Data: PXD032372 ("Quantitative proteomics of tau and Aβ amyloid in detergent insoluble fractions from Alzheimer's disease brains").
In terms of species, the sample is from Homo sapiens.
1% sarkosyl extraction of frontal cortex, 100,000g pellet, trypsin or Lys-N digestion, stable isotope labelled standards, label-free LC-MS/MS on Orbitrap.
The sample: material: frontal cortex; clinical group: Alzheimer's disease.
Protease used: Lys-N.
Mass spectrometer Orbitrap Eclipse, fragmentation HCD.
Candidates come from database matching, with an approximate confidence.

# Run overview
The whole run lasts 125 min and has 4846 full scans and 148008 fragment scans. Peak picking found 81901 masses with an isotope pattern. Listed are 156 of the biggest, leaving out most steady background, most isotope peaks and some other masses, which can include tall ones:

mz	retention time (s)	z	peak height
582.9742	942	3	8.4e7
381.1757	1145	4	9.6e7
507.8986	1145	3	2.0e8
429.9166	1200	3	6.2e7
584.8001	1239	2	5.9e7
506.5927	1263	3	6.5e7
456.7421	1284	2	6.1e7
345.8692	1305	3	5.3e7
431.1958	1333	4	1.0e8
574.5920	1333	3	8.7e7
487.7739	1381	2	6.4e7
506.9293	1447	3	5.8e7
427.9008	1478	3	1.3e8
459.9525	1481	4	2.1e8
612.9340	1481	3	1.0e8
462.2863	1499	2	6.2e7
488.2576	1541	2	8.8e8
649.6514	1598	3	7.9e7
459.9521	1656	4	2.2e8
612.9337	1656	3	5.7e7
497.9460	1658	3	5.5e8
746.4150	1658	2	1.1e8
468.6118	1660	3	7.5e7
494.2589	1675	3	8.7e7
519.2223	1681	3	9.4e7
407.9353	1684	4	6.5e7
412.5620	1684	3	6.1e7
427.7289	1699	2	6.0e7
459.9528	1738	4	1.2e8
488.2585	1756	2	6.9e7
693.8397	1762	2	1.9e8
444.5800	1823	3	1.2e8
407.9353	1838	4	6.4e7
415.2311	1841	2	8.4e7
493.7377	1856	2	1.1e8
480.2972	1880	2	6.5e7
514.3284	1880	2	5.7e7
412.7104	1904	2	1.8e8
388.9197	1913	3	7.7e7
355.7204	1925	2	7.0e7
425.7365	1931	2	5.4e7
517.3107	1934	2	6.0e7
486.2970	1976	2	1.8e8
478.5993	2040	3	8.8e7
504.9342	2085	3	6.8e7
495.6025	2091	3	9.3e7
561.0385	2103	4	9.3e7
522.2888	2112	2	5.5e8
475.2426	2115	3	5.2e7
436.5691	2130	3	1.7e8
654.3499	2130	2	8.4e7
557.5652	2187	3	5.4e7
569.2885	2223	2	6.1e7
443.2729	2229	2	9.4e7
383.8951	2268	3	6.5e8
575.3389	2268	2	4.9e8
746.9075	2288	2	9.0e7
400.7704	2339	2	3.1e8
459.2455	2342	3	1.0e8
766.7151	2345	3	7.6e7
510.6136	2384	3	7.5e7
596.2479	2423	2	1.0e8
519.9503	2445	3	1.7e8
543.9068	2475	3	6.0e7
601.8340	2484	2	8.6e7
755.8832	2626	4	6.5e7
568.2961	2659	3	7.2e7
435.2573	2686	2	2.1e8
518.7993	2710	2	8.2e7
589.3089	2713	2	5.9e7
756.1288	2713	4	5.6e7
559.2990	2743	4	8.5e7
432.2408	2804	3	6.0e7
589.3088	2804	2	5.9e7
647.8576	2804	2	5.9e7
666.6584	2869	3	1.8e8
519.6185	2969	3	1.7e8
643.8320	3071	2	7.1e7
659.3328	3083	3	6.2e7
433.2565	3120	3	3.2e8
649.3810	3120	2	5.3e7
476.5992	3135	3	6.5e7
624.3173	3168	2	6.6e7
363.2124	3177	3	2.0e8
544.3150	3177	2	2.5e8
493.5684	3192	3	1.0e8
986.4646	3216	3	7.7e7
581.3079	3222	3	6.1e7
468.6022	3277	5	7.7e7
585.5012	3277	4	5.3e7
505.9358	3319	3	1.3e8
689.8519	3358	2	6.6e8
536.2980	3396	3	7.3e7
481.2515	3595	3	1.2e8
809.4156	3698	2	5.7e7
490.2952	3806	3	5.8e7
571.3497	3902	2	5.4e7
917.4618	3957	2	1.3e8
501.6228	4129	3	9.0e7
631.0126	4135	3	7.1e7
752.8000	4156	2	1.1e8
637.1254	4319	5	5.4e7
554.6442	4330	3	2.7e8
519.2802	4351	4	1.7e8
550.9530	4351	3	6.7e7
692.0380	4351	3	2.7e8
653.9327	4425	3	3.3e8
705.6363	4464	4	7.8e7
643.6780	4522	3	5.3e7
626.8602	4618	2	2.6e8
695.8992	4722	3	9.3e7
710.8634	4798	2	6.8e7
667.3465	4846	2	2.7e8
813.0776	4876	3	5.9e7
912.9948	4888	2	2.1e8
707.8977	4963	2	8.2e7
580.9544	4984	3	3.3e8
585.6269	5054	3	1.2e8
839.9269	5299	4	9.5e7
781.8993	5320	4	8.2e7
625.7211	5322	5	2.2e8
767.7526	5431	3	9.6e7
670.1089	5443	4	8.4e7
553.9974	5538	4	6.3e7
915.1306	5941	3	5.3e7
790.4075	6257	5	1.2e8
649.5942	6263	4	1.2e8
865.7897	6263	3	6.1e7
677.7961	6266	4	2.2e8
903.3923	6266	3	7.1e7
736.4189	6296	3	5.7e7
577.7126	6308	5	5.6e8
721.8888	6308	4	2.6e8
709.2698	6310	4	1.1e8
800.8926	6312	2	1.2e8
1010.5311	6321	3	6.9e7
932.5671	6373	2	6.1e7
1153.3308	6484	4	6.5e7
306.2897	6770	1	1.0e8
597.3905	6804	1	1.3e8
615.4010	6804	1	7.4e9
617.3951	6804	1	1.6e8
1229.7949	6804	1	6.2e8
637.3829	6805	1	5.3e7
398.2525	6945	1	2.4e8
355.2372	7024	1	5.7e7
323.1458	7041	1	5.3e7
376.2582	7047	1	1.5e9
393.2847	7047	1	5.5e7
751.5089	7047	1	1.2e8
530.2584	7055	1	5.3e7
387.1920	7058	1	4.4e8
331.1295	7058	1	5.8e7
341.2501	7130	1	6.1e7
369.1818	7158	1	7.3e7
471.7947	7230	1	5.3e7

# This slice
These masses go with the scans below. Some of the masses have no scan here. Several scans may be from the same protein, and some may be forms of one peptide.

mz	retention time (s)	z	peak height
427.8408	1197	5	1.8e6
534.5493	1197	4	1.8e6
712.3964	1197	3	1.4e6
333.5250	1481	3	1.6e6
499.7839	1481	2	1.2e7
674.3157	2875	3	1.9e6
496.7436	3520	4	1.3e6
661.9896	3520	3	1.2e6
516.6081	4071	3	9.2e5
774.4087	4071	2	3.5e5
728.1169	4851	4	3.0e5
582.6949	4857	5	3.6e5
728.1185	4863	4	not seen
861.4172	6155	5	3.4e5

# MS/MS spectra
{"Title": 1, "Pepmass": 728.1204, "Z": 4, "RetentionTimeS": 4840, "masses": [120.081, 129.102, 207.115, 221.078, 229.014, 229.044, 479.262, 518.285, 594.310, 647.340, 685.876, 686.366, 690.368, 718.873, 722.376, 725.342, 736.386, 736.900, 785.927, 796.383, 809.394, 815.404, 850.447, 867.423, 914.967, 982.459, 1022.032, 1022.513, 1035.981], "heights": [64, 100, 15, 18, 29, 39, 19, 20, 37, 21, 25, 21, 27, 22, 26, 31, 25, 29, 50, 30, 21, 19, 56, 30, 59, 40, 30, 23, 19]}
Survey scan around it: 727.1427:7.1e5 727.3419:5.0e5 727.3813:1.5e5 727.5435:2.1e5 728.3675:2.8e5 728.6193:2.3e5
Peak annotations: 594.310 y5, 725.342 y6 +M, 796.383 y7 +A, 867.423 y8 +A, 982.459 y9 +D, 685.876 b12^2+, 736.386 b13^2+ +T, 785.927 b14^2+ +V, 850.447 b15^2+ +E, 914.967 b16^2+ +E, 1022.032 b18^2+ +VD, 120.081 immonium F
Ranking:
1) KRSRGFGFVTYATVEEVDAAMNARPH: 0.90
From: Heterogeneous nuclear ribonucleoprotein A1 (HNRNPA1, P09651) (or a close relative)

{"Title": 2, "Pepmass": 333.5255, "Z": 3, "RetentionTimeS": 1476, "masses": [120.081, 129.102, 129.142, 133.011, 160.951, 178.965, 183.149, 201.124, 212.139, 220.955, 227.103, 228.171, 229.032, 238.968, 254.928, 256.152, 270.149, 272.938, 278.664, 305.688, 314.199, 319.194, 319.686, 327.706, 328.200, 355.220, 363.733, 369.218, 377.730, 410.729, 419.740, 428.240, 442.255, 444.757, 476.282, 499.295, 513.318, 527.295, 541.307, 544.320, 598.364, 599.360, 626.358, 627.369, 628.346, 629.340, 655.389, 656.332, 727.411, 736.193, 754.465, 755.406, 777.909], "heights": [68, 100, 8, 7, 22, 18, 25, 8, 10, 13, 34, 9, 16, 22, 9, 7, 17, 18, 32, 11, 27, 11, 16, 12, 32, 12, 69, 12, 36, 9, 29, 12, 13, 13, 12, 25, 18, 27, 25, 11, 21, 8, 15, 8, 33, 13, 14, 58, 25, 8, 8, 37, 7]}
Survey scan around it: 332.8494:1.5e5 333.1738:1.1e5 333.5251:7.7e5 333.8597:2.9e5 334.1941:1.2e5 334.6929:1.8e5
Peak annotations: 599.360 y5, 228.171 b2 +KV, 278.664 b5^2+ +DGR, 655.389 b6 +V, 328.200 b6^2+, 754.465 b7 +V, 377.730 b7^2+, 442.255 b8^2+ +E, 227.103 y2-H2O, 270.149 b5-NH3^2+, 319.194 b6-H2O^2+, 319.686 b6-NH3^2+, 369.218 b7-NH3^2+
Ranking:
1) KVDGRVVEP: 0.99
From: Heterogeneous nuclear ribonucleoprotein A1 (HNRNPA1, P09651) (or a close relative)

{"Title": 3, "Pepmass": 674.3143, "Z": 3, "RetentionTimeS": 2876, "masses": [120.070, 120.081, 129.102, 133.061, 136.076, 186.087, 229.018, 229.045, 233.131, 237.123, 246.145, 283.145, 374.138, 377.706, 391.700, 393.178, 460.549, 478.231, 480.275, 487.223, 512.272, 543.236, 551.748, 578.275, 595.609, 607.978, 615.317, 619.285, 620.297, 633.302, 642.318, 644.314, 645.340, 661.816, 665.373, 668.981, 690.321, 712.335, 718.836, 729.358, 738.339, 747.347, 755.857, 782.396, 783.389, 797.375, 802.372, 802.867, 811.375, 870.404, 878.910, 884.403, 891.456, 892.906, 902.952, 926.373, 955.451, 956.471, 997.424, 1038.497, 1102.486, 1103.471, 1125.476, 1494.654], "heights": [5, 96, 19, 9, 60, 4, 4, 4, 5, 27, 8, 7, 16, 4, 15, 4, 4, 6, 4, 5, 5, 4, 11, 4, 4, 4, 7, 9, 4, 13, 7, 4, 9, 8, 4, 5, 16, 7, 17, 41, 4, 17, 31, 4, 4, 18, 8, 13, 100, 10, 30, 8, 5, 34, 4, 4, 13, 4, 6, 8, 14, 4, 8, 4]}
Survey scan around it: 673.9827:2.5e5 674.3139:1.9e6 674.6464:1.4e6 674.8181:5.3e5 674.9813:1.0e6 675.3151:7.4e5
Peak annotations: 237.123 y2 +FA, 633.302 b13^2+, 661.816 b14^2+ +G, 690.321 b15^2+ +G, 718.836 b16^2+ +G, 747.347 b17^2+ +G, 811.375 b18^2+ +Q, 892.906 b19^2+ +Y, 738.339 b17-H2O^2+, 802.372 b18-H2O^2+, 802.867 b18-NH3^2+, 186.087 int GQ, 120.081 immonium F, 136.076 immonium Y
Ranking:
1) KGGNFGGRSSGPYGGGGQYFA: 0.90
From: Heterogeneous nuclear ribonucleoprotein A1 (HNRNPA1, P09651) (or a close relative)
Another precursor seems to contribute: KPM(ox)EINPEM(ox)LN [z=2] - 133.061 y1, 246.145 y2, 393.178 y3, 615.317 b5, 729.358 b6, 955.451 b8, 1102.486 b9

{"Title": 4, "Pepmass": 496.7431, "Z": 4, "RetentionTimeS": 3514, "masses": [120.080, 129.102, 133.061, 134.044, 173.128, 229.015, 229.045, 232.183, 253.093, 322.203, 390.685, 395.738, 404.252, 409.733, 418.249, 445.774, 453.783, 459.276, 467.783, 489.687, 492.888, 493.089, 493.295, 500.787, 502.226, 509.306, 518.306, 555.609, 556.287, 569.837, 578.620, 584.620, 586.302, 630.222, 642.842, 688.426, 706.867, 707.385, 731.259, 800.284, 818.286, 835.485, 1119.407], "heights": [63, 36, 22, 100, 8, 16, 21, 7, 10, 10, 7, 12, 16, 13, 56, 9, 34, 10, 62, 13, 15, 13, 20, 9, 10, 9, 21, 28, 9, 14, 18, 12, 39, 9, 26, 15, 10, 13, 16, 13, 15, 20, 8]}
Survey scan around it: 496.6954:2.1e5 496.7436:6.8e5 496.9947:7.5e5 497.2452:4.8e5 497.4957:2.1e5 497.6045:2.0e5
Peak annotations: 134.044 y1 +D, 129.102 b2^2+ +KK, 688.426 b6, 835.485 b7 +F, 418.249 b7^2+, 467.783 b8^2+ +V, 518.306 b9^2+ +T, 706.867 b12^2+ +FDD, 555.609 b14^3+ +HD, 584.620 b15^3+ +S, 409.733 b7-NH3^2+, 509.306 b9-H2O^2+, 253.093 int DH, 120.080 immonium F
Ranking:
1) KKRGFAFVTFDDHDSVD: 0.99
From: Heterogeneous nuclear ribonucleoprotein A1 (HNRNPA1, P09651) (or a close relative)

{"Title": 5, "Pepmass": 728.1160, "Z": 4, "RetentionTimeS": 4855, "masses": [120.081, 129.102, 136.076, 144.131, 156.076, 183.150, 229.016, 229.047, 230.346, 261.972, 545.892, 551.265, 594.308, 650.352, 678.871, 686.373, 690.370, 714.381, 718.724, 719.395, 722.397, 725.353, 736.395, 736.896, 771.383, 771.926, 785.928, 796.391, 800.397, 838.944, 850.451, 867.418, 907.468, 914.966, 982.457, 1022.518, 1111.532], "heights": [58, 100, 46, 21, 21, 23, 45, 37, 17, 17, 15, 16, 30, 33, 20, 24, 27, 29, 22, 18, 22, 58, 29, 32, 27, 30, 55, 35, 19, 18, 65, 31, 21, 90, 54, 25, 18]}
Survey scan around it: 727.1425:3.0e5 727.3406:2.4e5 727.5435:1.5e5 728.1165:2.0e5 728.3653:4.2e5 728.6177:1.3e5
Same precursor as scan 1 and at about the same time. Recurring here: scan 1's b14^2+, b15^2+, b16^2+, y5, y6, y7, y8 and y9.
Peak annotations: 156.076 y1 +H, 594.308 y5, 725.353 y6 +M, 796.391 y7 +A, 867.418 y8 +A, 982.457 y9 +D, 650.352 b11^2+, 736.395 b13^2+ +AT, 785.928 b14^2+ +V, 850.451 b15^2+ +E, 914.966 b16^2+ +E, 120.081 immonium F, 136.076 immonium Y, 736.896 b13^2+ 13C
Ranking:
1) KRSRGFGFVTYATVEEVDAAMNARPH: 0.90
From: Heterogeneous nuclear ribonucleoprotein A1 (HNRNPA1, P09651) (or a close relative)

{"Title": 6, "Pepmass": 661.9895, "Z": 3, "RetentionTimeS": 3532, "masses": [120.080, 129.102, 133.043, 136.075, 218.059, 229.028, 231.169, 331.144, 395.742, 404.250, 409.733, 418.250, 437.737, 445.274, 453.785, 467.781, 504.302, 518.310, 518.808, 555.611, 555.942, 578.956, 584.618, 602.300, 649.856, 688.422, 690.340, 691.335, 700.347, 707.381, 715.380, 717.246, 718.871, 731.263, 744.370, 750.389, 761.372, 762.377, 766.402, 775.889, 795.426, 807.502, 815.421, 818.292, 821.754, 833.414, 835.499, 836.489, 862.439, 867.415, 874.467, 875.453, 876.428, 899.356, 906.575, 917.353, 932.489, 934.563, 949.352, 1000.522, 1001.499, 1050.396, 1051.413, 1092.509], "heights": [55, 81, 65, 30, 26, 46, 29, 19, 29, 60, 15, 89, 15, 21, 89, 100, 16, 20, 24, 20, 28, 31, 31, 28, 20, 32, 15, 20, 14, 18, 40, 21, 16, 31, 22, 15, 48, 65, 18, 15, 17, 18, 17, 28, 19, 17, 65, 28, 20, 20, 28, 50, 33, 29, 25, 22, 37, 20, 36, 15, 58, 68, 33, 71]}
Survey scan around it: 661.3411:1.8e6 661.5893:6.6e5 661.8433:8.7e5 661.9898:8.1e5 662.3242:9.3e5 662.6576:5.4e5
Same neutral mass as scan 4, in a different charge state and at about the same time. Recurring here: that scan's b2^2+, b6, b7, b7^2+, b8^2+ and b9^2+.
Peak annotations: 949.352 y8, 1050.396 y9 +T, 129.102 b2^2+ +KK, 688.422 b6, 835.499 b7 +F, 418.250 b7^2+, 934.563 b8 +V, 467.781 b8^2+, 518.310 b9^2+ +T, 876.428 b15^2+, 409.733 b7-NH3^2+, 766.402 b13-H2O^2+, 867.415 b15-H2O^2+, 807.502 a7, 120.080 immonium F, 518.808 b9^2+ 13C
Ranking:
1) KKRGFAFVTFDDHDSVD: 0.90
From: Heterogeneous nuclear ribonucleoprotein A1 (HNRNPA1, P09651) (or a close relative)

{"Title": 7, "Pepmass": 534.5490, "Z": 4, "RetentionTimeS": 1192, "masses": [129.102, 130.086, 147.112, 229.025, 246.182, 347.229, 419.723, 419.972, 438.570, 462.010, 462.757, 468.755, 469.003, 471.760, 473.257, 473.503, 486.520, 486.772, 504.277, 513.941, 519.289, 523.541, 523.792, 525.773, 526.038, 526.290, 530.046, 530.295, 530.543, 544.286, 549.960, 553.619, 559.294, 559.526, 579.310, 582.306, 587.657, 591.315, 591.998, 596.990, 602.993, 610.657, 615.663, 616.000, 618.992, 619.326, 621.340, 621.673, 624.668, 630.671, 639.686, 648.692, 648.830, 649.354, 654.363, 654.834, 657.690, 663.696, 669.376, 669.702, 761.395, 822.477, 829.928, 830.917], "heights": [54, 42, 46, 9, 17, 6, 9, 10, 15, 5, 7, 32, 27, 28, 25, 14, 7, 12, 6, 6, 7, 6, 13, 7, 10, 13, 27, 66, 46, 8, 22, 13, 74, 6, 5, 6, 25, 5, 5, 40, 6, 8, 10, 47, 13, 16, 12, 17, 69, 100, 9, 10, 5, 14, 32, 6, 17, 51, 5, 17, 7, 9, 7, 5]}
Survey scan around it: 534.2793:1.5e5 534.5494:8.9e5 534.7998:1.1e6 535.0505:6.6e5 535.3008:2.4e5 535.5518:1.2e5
Peak annotations: 147.112 y1 +K, 246.182 y2 +V, 347.229 y3 +T, 822.477 y8, 669.702 y18^3+, 471.760 b8^2+, 579.310 b10^2+ +SQ, 438.570 b11^3+ +R, 559.294 b15^3+, 596.990 b16^3+ +L, 630.671 b17^3+ +T, 663.696 b18^3+ +V, 129.102 y1-H2O, 130.086 y1-NH3, 462.757 b8-H2O^2+, 761.395 b14-NH3^2+, 829.928 b15-NH3^2+, 530.046 precursor-H2O^4+, 530.295 precursor-NH3^4+, 530.543 precursor-NH3^4+ 13C
Ranking:
1) KRAVSREDSQRPGAHLTVK: 0.90
From: Heterogeneous nuclear ribonucleoprotein A1 (HNRNPA1, P09651) (or a close relative)

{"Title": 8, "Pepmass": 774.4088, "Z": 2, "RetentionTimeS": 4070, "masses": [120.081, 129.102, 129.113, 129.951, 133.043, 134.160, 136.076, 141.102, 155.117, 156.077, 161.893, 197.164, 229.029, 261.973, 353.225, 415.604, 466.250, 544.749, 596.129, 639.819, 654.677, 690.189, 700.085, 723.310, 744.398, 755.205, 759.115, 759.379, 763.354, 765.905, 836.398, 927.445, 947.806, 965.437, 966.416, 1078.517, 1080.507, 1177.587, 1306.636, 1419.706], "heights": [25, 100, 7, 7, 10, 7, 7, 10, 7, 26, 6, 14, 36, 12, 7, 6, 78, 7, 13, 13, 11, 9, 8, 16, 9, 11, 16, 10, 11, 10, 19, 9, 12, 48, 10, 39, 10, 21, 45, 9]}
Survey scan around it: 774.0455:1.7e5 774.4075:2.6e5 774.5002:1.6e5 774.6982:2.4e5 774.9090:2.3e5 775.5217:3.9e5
Peak annotations: 723.310 y7, 836.398 y8 +I, 965.437 y9 +E, 1078.517 y10 +I, 1177.587 y11 +V, 1306.636 y12 +E, 1419.706 y13 +I, 353.225 b3-H2O, 765.905 precursor-NH3^2+, 129.113 immonium R
Ranking:
1) KIEVIEIMTDRGSG: 0.99
From: Heterogeneous nuclear ribonucleoprotein A1 (HNRNPA1, P09651) (or a close relative)

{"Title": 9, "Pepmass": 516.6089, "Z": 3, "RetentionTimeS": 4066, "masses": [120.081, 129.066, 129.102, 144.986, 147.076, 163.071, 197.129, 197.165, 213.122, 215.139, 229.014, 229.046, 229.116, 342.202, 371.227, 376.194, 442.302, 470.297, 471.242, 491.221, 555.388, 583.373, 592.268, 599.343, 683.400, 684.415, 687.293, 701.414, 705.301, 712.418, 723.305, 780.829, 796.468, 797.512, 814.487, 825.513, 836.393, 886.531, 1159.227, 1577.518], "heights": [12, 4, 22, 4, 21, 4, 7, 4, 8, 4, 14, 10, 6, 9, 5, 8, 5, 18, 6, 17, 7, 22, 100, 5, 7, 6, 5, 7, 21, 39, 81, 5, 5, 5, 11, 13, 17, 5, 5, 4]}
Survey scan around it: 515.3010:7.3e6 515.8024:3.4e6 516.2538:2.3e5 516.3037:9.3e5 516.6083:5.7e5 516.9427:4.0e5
Peak annotations: 163.071 y2 +SG, 376.194 y4 +RG, 491.221 y5 +D, 592.268 y6 +T, 723.305 y7 +M, 836.393 y8 +I, 371.227 b3 +KIE, 470.297 b4 +V, 712.418 b6 +IE, 825.513 b7 +I, 705.301 y7-H2O, 442.302 a4, 797.512 a7, 229.116 int EV, 342.202 int IEV, 471.242 int EVIE
Ranking:
1) KIEVIEIMTDRGSG: 0.99
From: Heterogeneous nuclear ribonucleoprotein A1 (HNRNPA1, P09651) (or a close relative)

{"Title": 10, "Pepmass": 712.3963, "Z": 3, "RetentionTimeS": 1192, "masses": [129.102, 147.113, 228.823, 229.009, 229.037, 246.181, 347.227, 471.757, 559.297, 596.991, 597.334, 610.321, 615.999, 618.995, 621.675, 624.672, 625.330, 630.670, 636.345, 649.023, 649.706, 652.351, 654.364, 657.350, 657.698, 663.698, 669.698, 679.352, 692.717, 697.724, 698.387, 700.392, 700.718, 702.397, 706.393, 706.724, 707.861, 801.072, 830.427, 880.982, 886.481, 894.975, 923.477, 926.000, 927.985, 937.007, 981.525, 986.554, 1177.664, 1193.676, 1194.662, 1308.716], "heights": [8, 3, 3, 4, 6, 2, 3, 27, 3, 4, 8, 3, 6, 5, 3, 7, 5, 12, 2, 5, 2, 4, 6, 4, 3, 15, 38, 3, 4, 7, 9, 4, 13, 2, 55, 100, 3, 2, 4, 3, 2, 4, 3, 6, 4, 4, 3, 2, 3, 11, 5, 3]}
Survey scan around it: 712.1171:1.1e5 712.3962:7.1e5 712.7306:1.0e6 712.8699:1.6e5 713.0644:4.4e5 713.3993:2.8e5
The same neutral mass as scan 7, at another charge and at about the same time. Shared peaks include scan 7's b8^2+, y1, y2, y3 and y18^3+.
Peak annotations: 147.113 y1 +K, 246.181 y2 +V, 347.227 y3 +T, 1193.676 y11, 597.334 y11^2+, 1308.716 y12 +D, 926.000 y17^2+, 669.698 y18^3+ +R, 471.757 b8^2+, 657.350 b11^2+ +SQR, 894.975 b16^2+, 129.102 y1-H2O, 886.481 b16-NH3^2+, 937.007 b17-NH3^2+, 706.393 precursor-H2O^3+, 706.724 precursor-NH3^3+
Ranking:
1) KRAVSREDSQRPGAHLTVK: 0.90
From: Heterogeneous nuclear ribonucleoprotein A1 (HNRNPA1, P09651) (or a close relative)

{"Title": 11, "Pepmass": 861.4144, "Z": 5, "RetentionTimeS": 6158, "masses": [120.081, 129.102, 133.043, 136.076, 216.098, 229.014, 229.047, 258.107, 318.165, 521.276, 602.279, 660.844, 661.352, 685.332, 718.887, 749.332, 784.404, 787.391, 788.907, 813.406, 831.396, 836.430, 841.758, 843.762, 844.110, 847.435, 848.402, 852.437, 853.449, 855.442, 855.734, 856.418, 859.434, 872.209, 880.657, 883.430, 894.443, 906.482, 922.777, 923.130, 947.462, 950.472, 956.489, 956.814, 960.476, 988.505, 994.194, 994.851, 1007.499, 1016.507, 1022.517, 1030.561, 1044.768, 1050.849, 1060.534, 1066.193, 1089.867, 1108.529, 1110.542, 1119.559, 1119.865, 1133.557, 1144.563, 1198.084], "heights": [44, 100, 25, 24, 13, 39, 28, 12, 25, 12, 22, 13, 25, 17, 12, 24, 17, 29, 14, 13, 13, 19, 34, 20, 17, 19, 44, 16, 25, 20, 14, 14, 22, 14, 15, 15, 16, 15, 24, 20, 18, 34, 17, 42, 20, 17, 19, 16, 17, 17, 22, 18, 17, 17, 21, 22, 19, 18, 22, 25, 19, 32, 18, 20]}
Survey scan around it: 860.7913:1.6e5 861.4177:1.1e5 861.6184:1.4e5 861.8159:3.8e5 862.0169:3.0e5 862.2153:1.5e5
Peak annotations: 602.279 y5, 749.332 y6 +M(ox), 848.402 y7 +V, 947.462 y8 +V, 855.734 y21^3+, 813.406 b15^2+, 661.352 b18^3+ +LRS, 1133.557 b20^2+ +HF, 1198.084 b21^2+ +E, 841.758 b22^3+ +Q, 922.777 b24^3+ +WG, 956.489 b25^3+ +T, 1066.193 b28^3+ +LTD, 216.098 y2-H2O, 685.332 y6-CH4SO, 120.081 immonium F, 133.043 immonium C(cam)
Ranking:
1) KLFIGGLSFETTDESLRSHFEQWGTLTDC(cam)VVM(ox)RDPNT: 0.90
From: Heterogeneous nuclear ribonucleoprotein A1 (HNRNPA1, P09651) (or a close relative)

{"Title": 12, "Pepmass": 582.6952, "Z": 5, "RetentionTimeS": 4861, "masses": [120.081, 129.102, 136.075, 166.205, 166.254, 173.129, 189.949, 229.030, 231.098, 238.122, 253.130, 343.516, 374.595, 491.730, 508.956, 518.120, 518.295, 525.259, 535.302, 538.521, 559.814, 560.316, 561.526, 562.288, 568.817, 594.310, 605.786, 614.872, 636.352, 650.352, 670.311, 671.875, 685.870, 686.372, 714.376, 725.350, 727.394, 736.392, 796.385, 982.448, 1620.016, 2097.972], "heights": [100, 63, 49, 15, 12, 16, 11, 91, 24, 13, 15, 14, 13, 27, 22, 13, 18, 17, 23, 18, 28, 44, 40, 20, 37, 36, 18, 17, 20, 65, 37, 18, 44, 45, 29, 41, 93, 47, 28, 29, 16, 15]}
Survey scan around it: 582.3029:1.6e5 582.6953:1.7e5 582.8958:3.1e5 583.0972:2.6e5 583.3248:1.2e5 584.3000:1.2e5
The same neutral mass as scan 5, in a different charge state and at about the same time. Recurring here: that scan's b11^2+, b13^2+, y5, y6, y7 and y9.
Peak annotations: 253.130 y2 +PH, 594.310 y5 +NAR, 725.350 y6 +M, 796.385 y7 +A, 982.448 y9 +DA, 491.730 y9^2+, 605.786 y11^2+ +EV, 670.311 y12^2+ +E, 518.295 b9^2+, 568.817 b10^2+ +T, 650.352 b11^2+ +Y, 685.870 b12^2+ +A, 736.392 b13^2+ +T, 559.814 b10-H2O^2+, 727.394 b13-H2O^2+, 120.081 immonium F, 136.075 immonium Y, 686.372 b12^2+ 13C
Ranking:
1) KRSRGFGFVTYATVEEVDAAMNARPH: 0.90
From: Heterogeneous nuclear ribonucleoprotein A1 (HNRNPA1, P09651) (or a close relative)

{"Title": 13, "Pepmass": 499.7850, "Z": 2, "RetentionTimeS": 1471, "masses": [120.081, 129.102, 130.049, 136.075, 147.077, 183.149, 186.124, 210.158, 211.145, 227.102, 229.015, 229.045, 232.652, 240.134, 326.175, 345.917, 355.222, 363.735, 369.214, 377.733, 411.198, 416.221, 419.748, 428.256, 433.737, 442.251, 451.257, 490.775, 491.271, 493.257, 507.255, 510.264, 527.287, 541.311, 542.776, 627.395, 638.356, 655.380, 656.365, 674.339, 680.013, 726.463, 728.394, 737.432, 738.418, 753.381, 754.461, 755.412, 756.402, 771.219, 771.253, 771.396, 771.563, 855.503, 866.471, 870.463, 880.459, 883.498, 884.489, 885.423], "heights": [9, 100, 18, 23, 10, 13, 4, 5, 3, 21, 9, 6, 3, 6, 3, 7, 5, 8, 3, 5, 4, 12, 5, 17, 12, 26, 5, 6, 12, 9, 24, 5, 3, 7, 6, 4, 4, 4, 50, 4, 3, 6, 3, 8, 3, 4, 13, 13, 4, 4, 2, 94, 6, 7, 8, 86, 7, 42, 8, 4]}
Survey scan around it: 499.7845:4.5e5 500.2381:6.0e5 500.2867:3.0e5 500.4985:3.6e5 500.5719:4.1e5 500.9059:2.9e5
The same neutral mass as scan 2, at another charge and at about the same time. Shared peaks include scan 2's b6, b7, b7^2+ and b8^2+.
Peak annotations: 656.365 y6, 771.396 y7 +D, 870.463 y8 +V, 655.380 b6, 754.461 b7 +V, 377.733 b7^2+, 883.498 b8 +E, 442.251 b8^2+, 227.102 y2-H2O, 753.381 y7-H2O, 210.158 b2-H2O, 211.145 b2-NH3, 326.175 b3-NH3, 638.356 b6-NH3, 737.432 b7-NH3, 369.214 b7-NH3^2+, 866.471 b8-NH3, 433.737 b8-NH3^2+, 627.395 a6, 726.463 a7, 855.503 a8, 490.775 precursor-H2O^2+, 491.271 precursor-NH3^2+
Ranking:
1) KVDGRVVEP: 0.99
From: Heterogeneous nuclear ribonucleoprotein A1 (HNRNPA1, P09651) (or a close relative)

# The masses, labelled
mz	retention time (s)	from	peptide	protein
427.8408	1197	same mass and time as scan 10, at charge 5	KRAVSREDSQRPGAHLTVK	HNRNPA1 (or a close relative)
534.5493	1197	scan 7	KRAVSREDSQRPGAHLTVK	HNRNPA1 (or a close relative)
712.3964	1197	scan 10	KRAVSREDSQRPGAHLTVK	HNRNPA1 (or a close relative)
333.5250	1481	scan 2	KVDGRVVEP	HNRNPA1 (or a close relative)
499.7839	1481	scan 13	KVDGRVVEP	HNRNPA1 (or a close relative)
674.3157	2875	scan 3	KGGNFGGRSSGPYGGGGQYFA	HNRNPA1 (or a close relative)
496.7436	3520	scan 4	KKRGFAFVTFDDHDSVD	HNRNPA1 (or a close relative)
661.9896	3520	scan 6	KKRGFAFVTFDDHDSVD	HNRNPA1 (or a close relative)
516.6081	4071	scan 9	KIEVIEIMTDRGSG	HNRNPA1 (or a close relative)
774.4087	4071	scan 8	KIEVIEIMTDRGSG	HNRNPA1 (or a close relative)
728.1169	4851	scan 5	KRSRGFGFVTYATVEEVDAAMNARPH	HNRNPA1 (or a close relative)
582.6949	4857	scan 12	KRSRGFGFVTYATVEEVDAAMNARPH	HNRNPA1 (or a close relative)
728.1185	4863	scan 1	KRSRGFGFVTYATVEEVDAAMNARPH	HNRNPA1 (or a close relative)
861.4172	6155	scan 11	KLFIGGLSFETTDESLRSHFEQWGTLTDC(cam)VVM(ox)RDPNT	HNRNPA1 (or a close relative)

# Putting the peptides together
- Scans 1, 2, 3, 4, 5, 6, 7, 8, 9, 10, 11, 12 and 13: 7 peptides of Heterogeneous nuclear ribonucleoprotein A1 (HNRNPA1, P09651). These scans cover residues 15-105, 130-160 and 329-349 of its 372 residues. Each could also come from a close relative.